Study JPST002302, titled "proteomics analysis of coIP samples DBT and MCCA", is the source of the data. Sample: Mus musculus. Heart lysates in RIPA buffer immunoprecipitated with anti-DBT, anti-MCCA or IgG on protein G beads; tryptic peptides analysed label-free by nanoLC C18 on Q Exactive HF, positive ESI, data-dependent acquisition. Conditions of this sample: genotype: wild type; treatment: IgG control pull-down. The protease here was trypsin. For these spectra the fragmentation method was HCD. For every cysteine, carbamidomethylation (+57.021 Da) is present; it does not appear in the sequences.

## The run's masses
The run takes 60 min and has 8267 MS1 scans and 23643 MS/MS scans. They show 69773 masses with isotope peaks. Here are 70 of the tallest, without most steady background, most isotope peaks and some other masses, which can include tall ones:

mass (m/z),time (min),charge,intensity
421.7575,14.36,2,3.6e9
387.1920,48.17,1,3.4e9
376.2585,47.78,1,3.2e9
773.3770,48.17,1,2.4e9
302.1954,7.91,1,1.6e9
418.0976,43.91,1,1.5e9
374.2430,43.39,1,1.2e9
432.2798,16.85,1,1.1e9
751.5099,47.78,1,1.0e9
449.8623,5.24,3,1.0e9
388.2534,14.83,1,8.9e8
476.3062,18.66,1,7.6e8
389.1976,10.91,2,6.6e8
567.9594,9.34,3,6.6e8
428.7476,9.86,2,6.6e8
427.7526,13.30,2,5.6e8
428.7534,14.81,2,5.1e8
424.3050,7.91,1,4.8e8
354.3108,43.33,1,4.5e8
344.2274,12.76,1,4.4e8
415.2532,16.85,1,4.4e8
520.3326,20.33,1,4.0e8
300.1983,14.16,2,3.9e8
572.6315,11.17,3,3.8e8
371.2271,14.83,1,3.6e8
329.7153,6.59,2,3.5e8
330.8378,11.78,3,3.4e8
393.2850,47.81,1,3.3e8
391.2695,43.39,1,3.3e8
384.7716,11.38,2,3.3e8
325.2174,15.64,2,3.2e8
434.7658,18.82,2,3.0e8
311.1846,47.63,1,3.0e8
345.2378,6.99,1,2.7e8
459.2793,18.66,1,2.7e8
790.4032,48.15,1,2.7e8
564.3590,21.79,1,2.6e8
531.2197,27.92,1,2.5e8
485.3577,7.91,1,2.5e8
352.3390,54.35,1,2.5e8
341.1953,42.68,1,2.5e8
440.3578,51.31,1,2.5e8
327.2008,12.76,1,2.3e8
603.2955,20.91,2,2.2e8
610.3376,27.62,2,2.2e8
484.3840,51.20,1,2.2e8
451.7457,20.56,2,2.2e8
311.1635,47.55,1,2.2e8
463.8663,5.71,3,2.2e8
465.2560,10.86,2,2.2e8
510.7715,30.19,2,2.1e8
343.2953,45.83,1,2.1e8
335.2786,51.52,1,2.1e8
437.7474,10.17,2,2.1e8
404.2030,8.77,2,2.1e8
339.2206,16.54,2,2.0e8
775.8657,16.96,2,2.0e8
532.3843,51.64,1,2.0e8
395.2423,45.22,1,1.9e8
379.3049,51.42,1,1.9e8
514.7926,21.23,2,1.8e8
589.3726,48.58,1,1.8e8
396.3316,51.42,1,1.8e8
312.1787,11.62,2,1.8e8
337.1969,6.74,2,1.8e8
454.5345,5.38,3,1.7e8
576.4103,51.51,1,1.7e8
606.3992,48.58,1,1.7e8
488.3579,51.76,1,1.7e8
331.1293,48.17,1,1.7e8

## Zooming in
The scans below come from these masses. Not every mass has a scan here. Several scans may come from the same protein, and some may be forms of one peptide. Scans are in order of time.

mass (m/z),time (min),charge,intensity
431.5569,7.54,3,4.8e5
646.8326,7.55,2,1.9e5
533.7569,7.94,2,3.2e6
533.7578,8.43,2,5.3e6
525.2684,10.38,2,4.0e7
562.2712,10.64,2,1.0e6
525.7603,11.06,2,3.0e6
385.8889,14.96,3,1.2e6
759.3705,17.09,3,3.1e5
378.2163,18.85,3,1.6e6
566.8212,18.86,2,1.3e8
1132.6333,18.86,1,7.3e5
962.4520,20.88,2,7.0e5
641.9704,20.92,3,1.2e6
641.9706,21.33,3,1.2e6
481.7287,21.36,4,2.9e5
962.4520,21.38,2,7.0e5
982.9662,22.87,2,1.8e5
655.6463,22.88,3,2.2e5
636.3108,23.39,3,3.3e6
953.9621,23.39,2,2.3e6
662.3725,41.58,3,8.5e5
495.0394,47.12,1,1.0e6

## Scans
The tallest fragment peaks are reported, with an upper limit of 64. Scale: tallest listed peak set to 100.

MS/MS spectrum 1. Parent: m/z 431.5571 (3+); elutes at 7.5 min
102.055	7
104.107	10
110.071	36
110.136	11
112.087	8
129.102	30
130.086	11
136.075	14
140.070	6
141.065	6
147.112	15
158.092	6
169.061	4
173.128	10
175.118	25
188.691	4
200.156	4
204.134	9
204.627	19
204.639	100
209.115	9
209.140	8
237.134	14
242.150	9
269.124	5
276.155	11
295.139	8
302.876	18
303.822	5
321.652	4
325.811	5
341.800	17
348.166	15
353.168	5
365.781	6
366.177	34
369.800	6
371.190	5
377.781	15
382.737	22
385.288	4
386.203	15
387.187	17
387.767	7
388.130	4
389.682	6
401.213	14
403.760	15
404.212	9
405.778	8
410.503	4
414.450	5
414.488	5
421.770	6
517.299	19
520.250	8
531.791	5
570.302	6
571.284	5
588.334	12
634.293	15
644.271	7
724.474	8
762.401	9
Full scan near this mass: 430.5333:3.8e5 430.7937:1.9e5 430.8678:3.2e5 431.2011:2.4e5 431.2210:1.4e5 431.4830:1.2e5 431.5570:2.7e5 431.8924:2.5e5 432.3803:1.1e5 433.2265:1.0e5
Peaks accounted for:
mz,ion
147.11,y1 +K
276.16,y2 +E
404.21,y3 +Q
517.30,y4 +I
588.33,y5 +A
237.13,b2 +HV
366.18,b3 +E
520.25,b5 +PG
634.29,b6 +N
353.17,b7++ +A
129.10,y1-H2O
130.09,y1-NH3
386.20,y3-H2O
387.19,y3-NH3
348.17,b3-H2O
209.14,a2
269.12,internal PGN
371.19,internal IQE
102.06,imm E
110.07,imm H
Suggested sequence: HVEPGNAAIQEK, probability 0.99

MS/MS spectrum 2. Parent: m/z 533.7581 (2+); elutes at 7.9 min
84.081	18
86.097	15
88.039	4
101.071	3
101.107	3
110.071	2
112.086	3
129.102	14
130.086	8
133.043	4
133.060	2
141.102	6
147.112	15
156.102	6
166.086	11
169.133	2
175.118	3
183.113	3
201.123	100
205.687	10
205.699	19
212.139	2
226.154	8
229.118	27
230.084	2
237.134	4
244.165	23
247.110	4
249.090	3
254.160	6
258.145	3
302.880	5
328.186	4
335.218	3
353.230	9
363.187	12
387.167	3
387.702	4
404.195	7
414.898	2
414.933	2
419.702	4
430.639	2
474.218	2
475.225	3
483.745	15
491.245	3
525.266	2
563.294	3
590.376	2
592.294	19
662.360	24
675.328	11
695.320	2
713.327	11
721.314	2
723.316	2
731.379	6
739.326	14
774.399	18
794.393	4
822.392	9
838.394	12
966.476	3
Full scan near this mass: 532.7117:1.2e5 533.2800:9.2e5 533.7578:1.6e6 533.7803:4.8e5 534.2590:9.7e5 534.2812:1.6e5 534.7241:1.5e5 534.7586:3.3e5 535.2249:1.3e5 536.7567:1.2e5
Peaks accounted for:
mz,ion
147.11,y1 +K
363.19,y3 +SQ[Deamidated]
491.25,y4 +Q
592.29,y5 +T
739.33,y6 +M[Oxidation]
838.39,y7 +V
419.70,y7++
229.12,b2 +DI
328.19,b3 +V
475.23,b4 +M[Oxidation]
129.10,y1-H2O
130.09,y1-NH3
258.15,y2-H2O
474.22,y4-NH3
675.33,y6-CH4SO
721.31,y6-H2O
774.40,y7-CH4SO
387.70,y7-CH4SO++
88.04,a1
201.12,a2
247.11,internal VM[Oxidation]
249.09,internal M[Oxidation]T
84.08,imm K-NH3
86.10,imm L/I
101.07,imm Q
101.11,imm K
Suggested sequence: DIVM[Oxidation]TQSQ[Deamidated]K, probability 0.98

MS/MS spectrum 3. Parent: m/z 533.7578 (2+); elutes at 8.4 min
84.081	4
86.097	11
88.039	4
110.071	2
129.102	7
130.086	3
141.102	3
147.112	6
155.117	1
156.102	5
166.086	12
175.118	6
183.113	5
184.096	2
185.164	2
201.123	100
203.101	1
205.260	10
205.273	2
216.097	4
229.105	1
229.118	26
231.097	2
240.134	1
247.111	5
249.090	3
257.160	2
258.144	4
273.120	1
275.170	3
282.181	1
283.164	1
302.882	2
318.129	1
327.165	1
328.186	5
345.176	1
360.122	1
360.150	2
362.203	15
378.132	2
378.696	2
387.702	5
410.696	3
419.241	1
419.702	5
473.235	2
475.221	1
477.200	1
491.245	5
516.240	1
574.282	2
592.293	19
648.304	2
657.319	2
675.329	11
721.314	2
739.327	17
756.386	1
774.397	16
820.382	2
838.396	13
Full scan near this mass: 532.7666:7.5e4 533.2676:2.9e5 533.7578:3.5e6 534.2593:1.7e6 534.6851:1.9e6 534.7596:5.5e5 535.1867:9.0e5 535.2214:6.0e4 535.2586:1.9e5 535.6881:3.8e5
The same precursor as scan 2. A modification may sit on another residue here, which would move the fragments between the two sites. Shared peaks include scan 2's b3, b4, y1, y4, y5, y6, y7 and y7++.
Peaks accounted for:
mz,ion
147.11,y1 +K
275.17,y2 +Q
362.20,y3 +S
491.25,y4 +Q[Deamidated]
592.29,y5 +T
739.33,y6 +M[Oxidation]
838.40,y7 +V
419.70,y7++
229.12,b2 +DI
328.19,b3 +V
475.22,b4 +M[Oxidation]
129.10,y1-H2O
130.09,y1-NH3
257.16,y2-H2O
258.14,y2-NH3
345.18,y3-NH3
473.24,y4-H2O
574.28,y5-H2O
675.33,y6-CH4SO
721.31,y6-H2O
774.40,y7-CH4SO
820.38,y7-H2O
387.70,y7-CH4SO++
410.70,y7-H2O++
88.04,a1
201.12,a2
203.10,internal TQ[Deamidated]-CO
216.10,internal SQ
231.10,internal TQ[Deamidated]
247.11,internal VM[Oxidation]
249.09,internal M[Oxidation]T
318.13,internal TQ[Deamidated]S
360.12,internal M[Oxidation]TQ[Deamidated]-H2O
378.13,internal M[Oxidation]TQ[Deamidated]
477.20,internal VM[Oxidation]TQ[Deamidated]
84.08,imm K-NH3
86.10,imm L/I
Suggested sequence: DIVM[Oxidation]TQ[Deamidated]SQK, probability 0.99

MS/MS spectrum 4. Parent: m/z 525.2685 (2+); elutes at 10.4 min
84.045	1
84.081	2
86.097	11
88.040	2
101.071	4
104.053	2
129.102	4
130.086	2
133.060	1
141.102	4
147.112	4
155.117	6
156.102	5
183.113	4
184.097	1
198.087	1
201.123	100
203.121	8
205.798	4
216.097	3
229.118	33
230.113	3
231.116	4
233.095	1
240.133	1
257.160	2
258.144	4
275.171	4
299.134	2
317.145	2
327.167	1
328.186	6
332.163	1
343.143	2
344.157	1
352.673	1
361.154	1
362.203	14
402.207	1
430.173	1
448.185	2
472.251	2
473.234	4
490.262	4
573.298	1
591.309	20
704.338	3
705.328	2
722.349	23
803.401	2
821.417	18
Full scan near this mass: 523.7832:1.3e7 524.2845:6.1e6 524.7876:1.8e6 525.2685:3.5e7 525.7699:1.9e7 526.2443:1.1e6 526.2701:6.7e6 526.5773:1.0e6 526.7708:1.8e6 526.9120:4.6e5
Compared with scan 3, this peptide measures about 16.98 Da lighter. The peaks in common include scan 3's b2, b3, y1, y2 and y3. Shifted by that mass: scan 3's y6 to 722.35, y7 to 821.42.
Peaks accounted for:
mz,ion
147.11,y1 +K
275.17,y2 +Q
362.20,y3 +S
490.26,y4 +Q
591.31,y5 +T
722.35,y6 +M
821.42,y7 +V
229.12,b2 +DI
328.19,b3 +V
129.10,y1-H2O
130.09,y1-NH3
257.16,y2-H2O
258.14,y2-NH3
472.25,y4-H2O
473.23,y4-NH3
573.30,y5-H2O
704.34,y6-H2O
705.33,y6-NH3
352.67,y6-H2O++
803.40,y7-H2O
402.21,y7-H2O++
88.04,a1
201.12,a2
198.09,internal QS-H2O
203.12,internal VM-CO
216.10,internal QS
230.11,internal TQ
231.12,internal VM
233.10,internal MT
299.13,internal TQS-H2O
317.15,internal TQS
332.16,internal VMT
343.14,internal MTQ-H2O
344.16,internal QSQ
361.15,internal MTQ
448.19,internal MTQS
84.05,imm Q-NH3
84.08,imm K-NH3
86.10,imm L/I
101.07,imm Q
104.05,imm M
Suggested sequence: DIVMTQSQK, probability 0.99

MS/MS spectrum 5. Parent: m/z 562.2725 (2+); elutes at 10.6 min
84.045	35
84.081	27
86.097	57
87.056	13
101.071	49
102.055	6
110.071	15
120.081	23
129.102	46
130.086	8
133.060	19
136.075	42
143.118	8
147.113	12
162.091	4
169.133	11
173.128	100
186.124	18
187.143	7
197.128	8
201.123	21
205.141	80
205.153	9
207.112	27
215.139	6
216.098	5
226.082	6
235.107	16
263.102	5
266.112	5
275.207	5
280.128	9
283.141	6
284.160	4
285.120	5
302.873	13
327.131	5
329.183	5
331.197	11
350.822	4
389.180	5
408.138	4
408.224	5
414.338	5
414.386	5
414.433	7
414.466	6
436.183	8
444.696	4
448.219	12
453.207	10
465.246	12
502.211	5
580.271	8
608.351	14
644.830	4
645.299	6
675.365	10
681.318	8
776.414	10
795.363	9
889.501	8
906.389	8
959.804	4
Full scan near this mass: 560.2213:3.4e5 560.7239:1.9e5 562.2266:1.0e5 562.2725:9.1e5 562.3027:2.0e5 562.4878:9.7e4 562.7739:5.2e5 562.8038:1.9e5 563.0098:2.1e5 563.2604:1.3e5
Peaks accounted for:
mz,ion
133.06,y1 +N
280.13,y2 +F
408.22,y3 +K
465.25,y4 +G
580.27,y5 +D
681.32,y6 +T
795.36,y7 +N
201.12,b2 +SL
329.18,b3 +Q
263.10,y2-NH3
448.22,y4-NH3
389.18,y7-H2O++
906.39,y8-NH3
453.21,y8-H2O++
173.13,a2
84.05,imm Q-NH3
84.08,imm K-NH3
86.10,imm L/I
87.06,imm N
101.07,imm Q
120.08,imm F
Suggested sequence: SLQNTDGKFN, probability 0.99

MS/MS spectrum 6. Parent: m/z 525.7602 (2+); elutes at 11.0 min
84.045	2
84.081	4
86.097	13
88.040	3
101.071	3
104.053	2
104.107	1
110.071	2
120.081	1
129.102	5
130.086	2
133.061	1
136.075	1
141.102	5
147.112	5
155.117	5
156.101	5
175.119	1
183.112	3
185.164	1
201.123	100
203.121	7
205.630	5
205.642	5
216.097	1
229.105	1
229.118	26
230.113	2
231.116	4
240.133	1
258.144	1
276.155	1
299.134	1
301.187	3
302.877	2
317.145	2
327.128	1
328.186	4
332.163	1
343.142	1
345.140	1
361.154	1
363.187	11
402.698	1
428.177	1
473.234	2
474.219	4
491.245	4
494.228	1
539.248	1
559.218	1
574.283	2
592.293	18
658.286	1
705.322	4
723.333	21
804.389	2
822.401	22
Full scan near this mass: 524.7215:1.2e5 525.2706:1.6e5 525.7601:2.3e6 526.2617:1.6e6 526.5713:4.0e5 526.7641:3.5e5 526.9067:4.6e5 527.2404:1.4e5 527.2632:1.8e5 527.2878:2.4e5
Against scan 4, the neutral mass is about 0.98 Da heavier. Recurring here: that scan's b2, b3 and y1. Moved by the same mass: scan 4's y2 to 276.16, y3 to 363.19, y4 to 491.25, y5 to 592.29, y6 to 723.33.
Peaks accounted for:
mz,ion
147.11,y1 +K
276.16,y2 +Q[Deamidated]
363.19,y3 +S
491.25,y4 +Q
592.29,y5 +T
723.33,y6 +M
822.40,y7 +V
229.12,b2 +DI
328.19,b3 +V
129.10,y1-H2O
130.09,y1-NH3
258.14,y2-H2O
473.23,y4-H2O
474.22,y4-NH3
574.28,y5-H2O
705.32,y6-H2O
804.39,y7-H2O
402.70,y7-H2O++
88.04,a1
201.12,a2
203.12,internal VM-CO
216.10,internal QS
230.11,internal TQ
231.12,internal VM
299.13,internal TQS-H2O
317.15,internal TQS
327.13,internal QSQ[Deamidated]-H2O
332.16,internal VMT
343.14,internal MTQ-H2O
345.14,internal QSQ[Deamidated]
361.15,internal MTQ
84.05,imm Q-NH3
84.08,imm K-NH3
86.10,imm L/I
101.07,imm Q
104.05,imm M
Suggested sequence: DIVMTQSQ[Deamidated]K, probability 0.99

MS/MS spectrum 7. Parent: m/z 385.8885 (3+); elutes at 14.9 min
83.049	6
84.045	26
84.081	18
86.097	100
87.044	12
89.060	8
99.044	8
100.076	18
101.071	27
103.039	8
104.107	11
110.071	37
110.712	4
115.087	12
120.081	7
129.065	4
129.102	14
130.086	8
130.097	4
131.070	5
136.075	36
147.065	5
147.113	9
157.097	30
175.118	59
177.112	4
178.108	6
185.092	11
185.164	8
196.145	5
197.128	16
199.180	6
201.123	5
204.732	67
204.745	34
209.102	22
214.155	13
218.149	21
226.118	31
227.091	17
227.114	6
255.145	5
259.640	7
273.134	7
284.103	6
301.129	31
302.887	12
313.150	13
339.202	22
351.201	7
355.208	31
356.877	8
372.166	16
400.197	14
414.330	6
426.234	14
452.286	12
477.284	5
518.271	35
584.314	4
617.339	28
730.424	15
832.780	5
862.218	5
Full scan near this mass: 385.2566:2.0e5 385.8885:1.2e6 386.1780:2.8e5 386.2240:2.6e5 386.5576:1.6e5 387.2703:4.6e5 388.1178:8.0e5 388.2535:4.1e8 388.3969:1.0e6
Peaks accounted for:
mz,ion
147.11,y1 +K
218.15,y2 +A
355.21,y3 +H
178.11,y3++
518.27,y4 +Y
259.64,y4++
617.34,y5 +V
730.42,y6 +L
356.88,y9+++ +PQL
185.09,b2 +SP
313.15,b3 +Q
426.23,b4 +L
129.10,y1-H2O
130.09,y1-NH3
201.12,y2-NH3
157.10,a2
339.20,internal PQL
372.17,internal YHA
400.20,internal VYH
452.29,internal PQLL
84.05,imm Q-NH3
84.08,imm K-NH3
86.10,imm L/I
101.07,imm Q
110.07,imm H
136.08,imm Y
Suggested sequence: SPQLLVYHAK, probability 0.75

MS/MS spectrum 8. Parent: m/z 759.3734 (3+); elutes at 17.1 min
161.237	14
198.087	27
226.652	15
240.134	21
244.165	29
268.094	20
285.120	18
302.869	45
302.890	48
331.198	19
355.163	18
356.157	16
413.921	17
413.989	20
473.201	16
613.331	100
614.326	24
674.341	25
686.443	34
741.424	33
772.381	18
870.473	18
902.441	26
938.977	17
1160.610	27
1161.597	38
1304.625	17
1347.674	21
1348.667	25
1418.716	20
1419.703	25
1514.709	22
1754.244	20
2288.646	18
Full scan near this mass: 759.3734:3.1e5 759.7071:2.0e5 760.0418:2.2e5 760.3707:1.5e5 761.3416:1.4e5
Peaks accounted for:
mz,ion
244.17,y2 +PK
331.20,y3 +S
613.33,y6 +PGQ
741.42,y7 +K
870.47,y8 +Q[Deamidated]
1161.60,y10 +YQ
1347.67,y11 +W
674.34,y11++
1418.72,y12 +A
1348.67,y11 iso1
Suggested sequence: ASQNVGSDVAWYQQ[Deamidated]KPGQSPK, probability 0.85

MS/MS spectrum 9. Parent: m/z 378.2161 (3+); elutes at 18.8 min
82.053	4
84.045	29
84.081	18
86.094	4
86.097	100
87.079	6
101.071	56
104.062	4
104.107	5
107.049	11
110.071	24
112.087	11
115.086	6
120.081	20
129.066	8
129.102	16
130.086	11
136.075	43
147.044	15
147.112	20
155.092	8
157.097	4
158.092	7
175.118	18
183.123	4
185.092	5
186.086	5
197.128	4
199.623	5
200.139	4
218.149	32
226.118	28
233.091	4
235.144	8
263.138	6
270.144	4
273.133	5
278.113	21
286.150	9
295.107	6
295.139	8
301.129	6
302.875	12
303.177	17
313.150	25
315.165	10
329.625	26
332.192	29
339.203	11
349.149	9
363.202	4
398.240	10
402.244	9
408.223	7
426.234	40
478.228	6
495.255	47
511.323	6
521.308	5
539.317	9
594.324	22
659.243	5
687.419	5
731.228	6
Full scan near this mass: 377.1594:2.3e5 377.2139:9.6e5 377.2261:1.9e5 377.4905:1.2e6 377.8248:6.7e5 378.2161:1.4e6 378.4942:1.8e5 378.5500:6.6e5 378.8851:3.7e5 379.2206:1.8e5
Peaks accounted for:
mz,ion
147.11,y1 +K
218.15,y2 +A
332.19,y3 +N
495.26,y4 +Y
594.32,y5 +V
185.09,b2 +SP
313.15,b3 +Q
426.23,b4 +L
539.32,b5 +L
129.10,y1-H2O
130.09,y1-NH3
200.14,y2-H2O
315.17,y3-NH3
478.23,y4-NH3
295.14,b3-H2O
408.22,b4-H2O
521.31,b5-H2O
157.10,a2
398.24,a4
511.32,a5
158.09,internal NA-CO
186.09,internal NA
226.12,internal PQ
235.14,internal VY-CO
263.14,internal VY
278.11,internal YN
339.20,internal PQL
349.15,internal YNA
84.05,imm Q-NH3
84.08,imm K-NH3
86.10,imm L/I
101.07,imm Q
136.08,imm Y
Suggested sequence: SPQLLVYNAK, probability 0.99

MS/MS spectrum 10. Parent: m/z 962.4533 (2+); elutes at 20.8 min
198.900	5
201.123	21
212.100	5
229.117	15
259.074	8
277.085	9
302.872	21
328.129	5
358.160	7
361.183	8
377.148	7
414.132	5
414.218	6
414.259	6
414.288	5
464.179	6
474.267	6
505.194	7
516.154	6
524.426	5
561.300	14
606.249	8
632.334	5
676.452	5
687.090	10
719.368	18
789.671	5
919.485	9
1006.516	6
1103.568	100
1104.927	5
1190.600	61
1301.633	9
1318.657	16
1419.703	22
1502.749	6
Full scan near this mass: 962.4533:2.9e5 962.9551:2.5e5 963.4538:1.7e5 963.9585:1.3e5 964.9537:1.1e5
Peaks accounted for:
mz,ion
361.18,y3 +GER
474.27,y4 +L
561.30,y5 +S
632.33,y6 +A
719.37,y7 +S
919.49,y9 +SL
1006.52,y10 +S
1103.57,y11 +P
1190.60,y12 +S
1318.66,y13 +Q
1419.70,y14 +T
229.12,b2 +DI
358.16,b3 +Q[Deamidated]
505.19,b4 +M[Oxidation]
606.25,b5 +T
1301.63,y13-NH3
1502.75,y15-CH4SO
201.12,a2
277.09,internal Q[Deamidated]M[Oxidation]
377.15,internal M[Oxidation]TQ
464.18,internal M[Oxidation]TQS
Suggested sequence: DIQ[Deamidated]M[Oxidation]TQSPSSLSASLGER, probability 0.99

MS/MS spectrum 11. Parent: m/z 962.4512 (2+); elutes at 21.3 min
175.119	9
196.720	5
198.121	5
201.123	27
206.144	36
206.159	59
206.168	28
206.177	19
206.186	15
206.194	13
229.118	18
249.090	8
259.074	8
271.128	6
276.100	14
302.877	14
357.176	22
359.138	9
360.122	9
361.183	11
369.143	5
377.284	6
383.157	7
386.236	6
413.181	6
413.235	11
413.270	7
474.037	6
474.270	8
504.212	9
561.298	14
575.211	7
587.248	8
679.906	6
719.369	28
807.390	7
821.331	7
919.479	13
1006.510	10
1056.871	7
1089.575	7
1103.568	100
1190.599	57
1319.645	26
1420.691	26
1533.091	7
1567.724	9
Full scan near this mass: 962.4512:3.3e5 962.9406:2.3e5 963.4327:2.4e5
Same precursor as scan 10 and at about the same time. A modification may sit on another residue here, which would move the fragments between the two sites. The peaks in common include scan 10's y3, y4, y5, y7, y9, y10, y11 and y12.
Peaks accounted for:
mz,ion
175.12,y1 +R
361.18,y3 +GE
474.27,y4 +L
561.30,y5 +S
719.37,y7 +SA
919.48,y9 +SL
1006.51,y10 +S
1103.57,y11 +P
1190.60,y12 +S
1319.65,y13 +Q[Deamidated]
1420.69,y14 +T
1567.72,y15 +M[Oxidation]
229.12,b2 +DI
357.18,b3 +Q
504.21,b4 +M[Oxidation]
821.33,b7 +TQ[Deamidated]S
587.25,b5-H2O
201.12,a2
249.09,internal M[Oxidation]T
276.10,internal QM[Oxidation]
Suggested sequence: DIQM[Oxidation]TQ[Deamidated]SPSSLSASLGER, probability 0.99

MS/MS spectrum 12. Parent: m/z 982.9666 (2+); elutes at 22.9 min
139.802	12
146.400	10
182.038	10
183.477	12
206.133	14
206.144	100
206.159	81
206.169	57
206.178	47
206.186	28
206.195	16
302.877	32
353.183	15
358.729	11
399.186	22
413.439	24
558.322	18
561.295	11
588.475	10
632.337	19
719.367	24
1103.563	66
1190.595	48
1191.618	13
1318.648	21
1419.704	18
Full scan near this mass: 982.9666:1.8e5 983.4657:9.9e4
Relative to scan 10, the neutral mass is about 41.03 Da heavier. Recurring here: that scan's y5, y6, y7, y11, y12, y13 and y14. Moved by the same mass: scan 10's b3 to 399.19.
Peaks accounted for:
mz,ion
561.30,y5
632.34,y6 +A
719.37,y7 +S
1103.56,y11
1190.60,y12 +S
1318.65,y13 +Q
1419.70,y14 +T
399.19,b3 +[Acetyl]-DIQ
Suggested sequence: [Acetyl]-DIQM[Oxidation]TQSPSSLSASLGER, probability 0.90

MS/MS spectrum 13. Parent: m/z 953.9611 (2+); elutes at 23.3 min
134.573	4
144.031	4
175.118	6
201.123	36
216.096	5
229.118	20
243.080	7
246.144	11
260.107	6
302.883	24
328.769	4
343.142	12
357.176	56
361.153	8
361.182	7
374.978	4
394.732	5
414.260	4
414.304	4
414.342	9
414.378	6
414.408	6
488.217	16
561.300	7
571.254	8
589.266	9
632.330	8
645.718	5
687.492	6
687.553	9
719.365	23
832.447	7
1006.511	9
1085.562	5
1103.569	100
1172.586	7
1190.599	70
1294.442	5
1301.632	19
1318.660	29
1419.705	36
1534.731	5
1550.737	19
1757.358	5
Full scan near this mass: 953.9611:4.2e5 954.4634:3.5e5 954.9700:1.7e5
Relative to scan 11, this peptide measures about 16.98 Da lighter. Shared peaks include that scan's b3, y1, y3, y5, y7, y10, y11 and y12. Moved by the same mass: scan 11's y15 to 1550.74.
Peaks accounted for:
mz,ion
175.12,y1 +R
361.18,y3 +GE
561.30,y5 +SL
632.33,y6 +A
719.37,y7 +S
832.45,y8 +L
1006.51,y10 +SS
1103.57,y11 +P
1190.60,y12 +S
1318.66,y13 +Q
1419.71,y14 +T
1550.74,y15 +M
229.12,b2 +DI
357.18,b3 +Q
488.22,b4 +M
589.27,b5 +T
1085.56,y11-H2O
1172.59,y12-H2O
1301.63,y13-NH3
571.25,b5-H2O
201.12,a2
216.10,internal QS
260.11,internal QM
343.14,internal QMT-H2O
361.15,internal QMT
Suggested sequence: DIQMTQSPSSLSASLGER, probability 0.99

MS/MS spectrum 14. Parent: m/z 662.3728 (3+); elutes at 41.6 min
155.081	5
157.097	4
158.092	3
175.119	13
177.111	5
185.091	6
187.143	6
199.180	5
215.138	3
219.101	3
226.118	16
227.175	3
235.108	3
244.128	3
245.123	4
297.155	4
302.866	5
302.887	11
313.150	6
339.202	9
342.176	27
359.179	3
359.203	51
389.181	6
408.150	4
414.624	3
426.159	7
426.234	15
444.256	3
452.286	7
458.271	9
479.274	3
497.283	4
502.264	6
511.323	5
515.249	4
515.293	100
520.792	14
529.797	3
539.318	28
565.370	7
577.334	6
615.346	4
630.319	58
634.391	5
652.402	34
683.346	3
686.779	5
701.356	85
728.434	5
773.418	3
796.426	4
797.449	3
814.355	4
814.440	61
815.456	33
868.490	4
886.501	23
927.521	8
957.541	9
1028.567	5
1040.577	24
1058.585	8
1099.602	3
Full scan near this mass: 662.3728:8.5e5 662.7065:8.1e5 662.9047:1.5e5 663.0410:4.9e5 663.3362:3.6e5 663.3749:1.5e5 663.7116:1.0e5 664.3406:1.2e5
Peaks accounted for:
mz,ion
175.12,y1 +R
359.20,y3 +PS
458.27,y4 +V
515.29,y5 +G
630.32,y6 +D
701.36,y7 +A
814.44,y8 +L
927.52,y9 +L
1028.57,y10 +T
1099.60,y11 +A
185.09,b2 +SP
313.15,b3 +Q
426.23,b4 +L
539.32,b5 +L
652.40,b6 +I
886.50,b8 +YA
957.54,b9 +A
1058.59,b10 +T
158.09,y1-NH3
245.12,y2-NH3
342.18,y3-NH3
497.28,y5-H2O
683.35,y7-H2O
796.43,y8-H2O
634.39,b6-H2O
797.45,b7-H2O
868.49,b8-H2O
1040.58,b10-H2O
157.10,a2
511.32,a5
187.14,internal TL-CO
199.18,internal LL-CO
215.14,internal TL
226.12,internal PQ
227.18,internal LL
235.11,internal YA
244.13,internal AAT
339.20,internal PQL
452.29,internal PQLL
565.37,internal PQLLI
728.43,internal PQLLIY
Suggested sequence: SPQLLIYAATLLADGVPSR, probability 0.75

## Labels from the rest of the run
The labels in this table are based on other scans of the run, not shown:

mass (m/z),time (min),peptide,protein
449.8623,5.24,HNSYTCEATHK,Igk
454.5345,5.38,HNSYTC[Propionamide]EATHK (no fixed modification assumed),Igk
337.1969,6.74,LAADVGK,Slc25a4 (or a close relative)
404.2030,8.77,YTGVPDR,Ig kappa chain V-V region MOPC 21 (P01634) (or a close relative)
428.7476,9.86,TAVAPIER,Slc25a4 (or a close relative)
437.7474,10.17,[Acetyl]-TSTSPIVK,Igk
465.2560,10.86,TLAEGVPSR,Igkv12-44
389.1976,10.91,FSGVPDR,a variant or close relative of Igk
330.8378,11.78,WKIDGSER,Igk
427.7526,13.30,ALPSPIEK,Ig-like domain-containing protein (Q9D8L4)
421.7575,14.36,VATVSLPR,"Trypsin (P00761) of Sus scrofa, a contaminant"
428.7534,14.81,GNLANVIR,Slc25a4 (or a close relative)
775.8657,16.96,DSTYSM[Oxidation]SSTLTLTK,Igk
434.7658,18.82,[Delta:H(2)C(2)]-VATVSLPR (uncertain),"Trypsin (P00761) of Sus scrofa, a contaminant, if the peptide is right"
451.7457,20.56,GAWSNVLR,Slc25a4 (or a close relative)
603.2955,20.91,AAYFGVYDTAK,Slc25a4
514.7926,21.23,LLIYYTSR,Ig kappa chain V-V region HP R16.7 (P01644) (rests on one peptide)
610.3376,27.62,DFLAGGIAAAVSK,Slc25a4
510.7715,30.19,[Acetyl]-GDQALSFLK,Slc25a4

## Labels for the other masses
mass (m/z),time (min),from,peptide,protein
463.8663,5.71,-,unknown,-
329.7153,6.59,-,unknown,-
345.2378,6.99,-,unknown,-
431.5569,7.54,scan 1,HVEPGNAAIQEK,Hagh
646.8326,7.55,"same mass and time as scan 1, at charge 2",HVEPGNAAIQEK,Hagh
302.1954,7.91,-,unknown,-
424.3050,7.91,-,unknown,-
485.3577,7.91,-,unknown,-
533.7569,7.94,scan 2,DIVM[Oxidation]TQSQ[Deamidated]K,Anti-HIV fusion peptide monocolonal anitbody light chain vFP5.01 (A0A2S0DFH5)
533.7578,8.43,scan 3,DIVM[Oxidation]TQ[Deamidated]SQK,Anti-HIV fusion peptide monocolonal anitbody light chain vFP5.01 (A0A2S0DFH5)
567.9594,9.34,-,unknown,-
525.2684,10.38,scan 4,DIVMTQSQK,Anti-HIV fusion peptide monocolonal anitbody light chain vFP5.01 (A0A2S0DFH5)
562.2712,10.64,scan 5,SLQNTDGKFN,Bag2
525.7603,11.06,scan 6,DIVMTQSQ[Deamidated]K,Anti-HIV fusion peptide monocolonal anitbody light chain vFP5.01 (A0A2S0DFH5)
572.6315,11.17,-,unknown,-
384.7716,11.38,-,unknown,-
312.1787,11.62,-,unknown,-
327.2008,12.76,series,"likely a PEG-type polymer or detergent, one of a series with steps of C2H4O",-
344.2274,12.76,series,"likely a PEG-type polymer or detergent, one of a series with steps of C2H4O",-
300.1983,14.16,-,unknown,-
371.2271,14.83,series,"likely a PEG-type polymer or detergent, one of a series with steps of C2H4O",-
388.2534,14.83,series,"likely a PEG-type polymer or detergent, one of a series with steps of C2H4O",-
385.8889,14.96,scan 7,SPQLLVYHAK (uncertain),-
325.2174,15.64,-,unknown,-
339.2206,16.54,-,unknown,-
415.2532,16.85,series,"likely a PEG-type polymer or detergent, one of a series with steps of C2H4O",-
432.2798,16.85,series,"likely a PEG-type polymer or detergent, one of a series with steps of C2H4O",-
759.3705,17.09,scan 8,ASQNVGSDVAWYQQ[Deamidated]KPGQSPK,Anti-HIV fusion peptide monocolonal anitbody light chain vFP5.01 (A0A2S0DFH5)
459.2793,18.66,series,"likely a PEG-type polymer or detergent, one of a series with steps of C2H4O",-
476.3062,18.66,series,"likely a PEG-type polymer or detergent, one of a series with steps of C2H4O",-
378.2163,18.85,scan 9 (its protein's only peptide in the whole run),SPQLLVYNAK,Igk (rests on one peptide)
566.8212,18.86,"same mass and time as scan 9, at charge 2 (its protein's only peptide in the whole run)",SPQLLVYNAK,Igk (rests on one peptide)
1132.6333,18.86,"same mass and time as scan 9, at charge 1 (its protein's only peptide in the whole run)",SPQLLVYNAK,Igk (rests on one peptide)
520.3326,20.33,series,"likely a PEG-type polymer or detergent, one of a series with steps of C2H4O",-
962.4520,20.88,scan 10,DIQ[Deamidated]M[Oxidation]TQSPSSLSASLGER,Igkv9-120 (or a close relative)
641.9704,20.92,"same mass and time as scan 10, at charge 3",DIQ[Deamidated]M[Oxidation]TQSPSSLSASLGER,Igkv9-120 (or a close relative)
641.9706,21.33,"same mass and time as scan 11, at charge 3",DIQM[Oxidation]TQ[Deamidated]SPSSLSASLGER,Igkv9-120 (or a close relative)
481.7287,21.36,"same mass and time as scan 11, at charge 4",DIQM[Oxidation]TQ[Deamidated]SPSSLSASLGER,Igkv9-120 (or a close relative)
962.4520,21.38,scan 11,DIQM[Oxidation]TQ[Deamidated]SPSSLSASLGER,Igkv9-120 (or a close relative)
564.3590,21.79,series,"likely a PEG-type polymer or detergent, one of a series with steps of C2H4O",-
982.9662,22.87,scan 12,[Acetyl]-DIQM[Oxidation]TQSPSSLSASLGER,Igkv9-120 (or a close relative)
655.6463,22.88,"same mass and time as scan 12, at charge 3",[Acetyl]-DIQM[Oxidation]TQSPSSLSASLGER,Igkv9-120 (or a close relative)
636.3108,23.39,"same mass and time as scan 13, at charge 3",DIQMTQSPSSLSASLGER,Igkv9-120 (or a close relative)
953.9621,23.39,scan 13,DIQMTQSPSSLSASLGER,Igkv9-120 (or a close relative)
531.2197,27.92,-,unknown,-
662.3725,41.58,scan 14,SPQLLIYAATLLADGVPSR (uncertain),-
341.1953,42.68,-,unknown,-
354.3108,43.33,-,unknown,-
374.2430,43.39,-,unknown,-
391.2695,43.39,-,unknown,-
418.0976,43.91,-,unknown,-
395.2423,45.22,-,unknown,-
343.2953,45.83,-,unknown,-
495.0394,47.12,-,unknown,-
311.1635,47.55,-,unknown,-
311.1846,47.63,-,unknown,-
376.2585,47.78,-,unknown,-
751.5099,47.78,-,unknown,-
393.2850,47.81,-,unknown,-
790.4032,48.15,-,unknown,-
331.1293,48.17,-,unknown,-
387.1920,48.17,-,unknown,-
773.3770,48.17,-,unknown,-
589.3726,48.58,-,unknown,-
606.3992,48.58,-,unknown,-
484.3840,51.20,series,"likely a PEG-type polymer or detergent, one of a series with steps of C2H4O",-
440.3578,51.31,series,"likely a PEG-type polymer or detergent, one of a series with steps of C2H4O",-
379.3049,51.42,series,"likely a PEG-type polymer or detergent, one of a series with steps of C2H4O",-
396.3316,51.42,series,"likely a PEG-type polymer or detergent, one of a series with steps of C2H4O",-
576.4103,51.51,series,"likely a PEG-type polymer or detergent, one of a series with steps of C2H4O",-
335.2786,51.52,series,"likely a PEG-type polymer or detergent, one of a series with steps of C2H4O",-
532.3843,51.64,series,"likely a PEG-type polymer or detergent, one of a series with steps of C2H4O",-
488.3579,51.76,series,"likely a PEG-type polymer or detergent, one of a series with steps of C2H4O",-
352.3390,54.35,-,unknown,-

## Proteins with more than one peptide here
- Scans 2, 3, 4, 6 and 8: 2 peptides of Anti-HIV fusion peptide monocolonal anitbody light chain vFP5.01 (A0A2S0DFH5). These scans cover residues 1-9 and 25-45 of its 107 residues.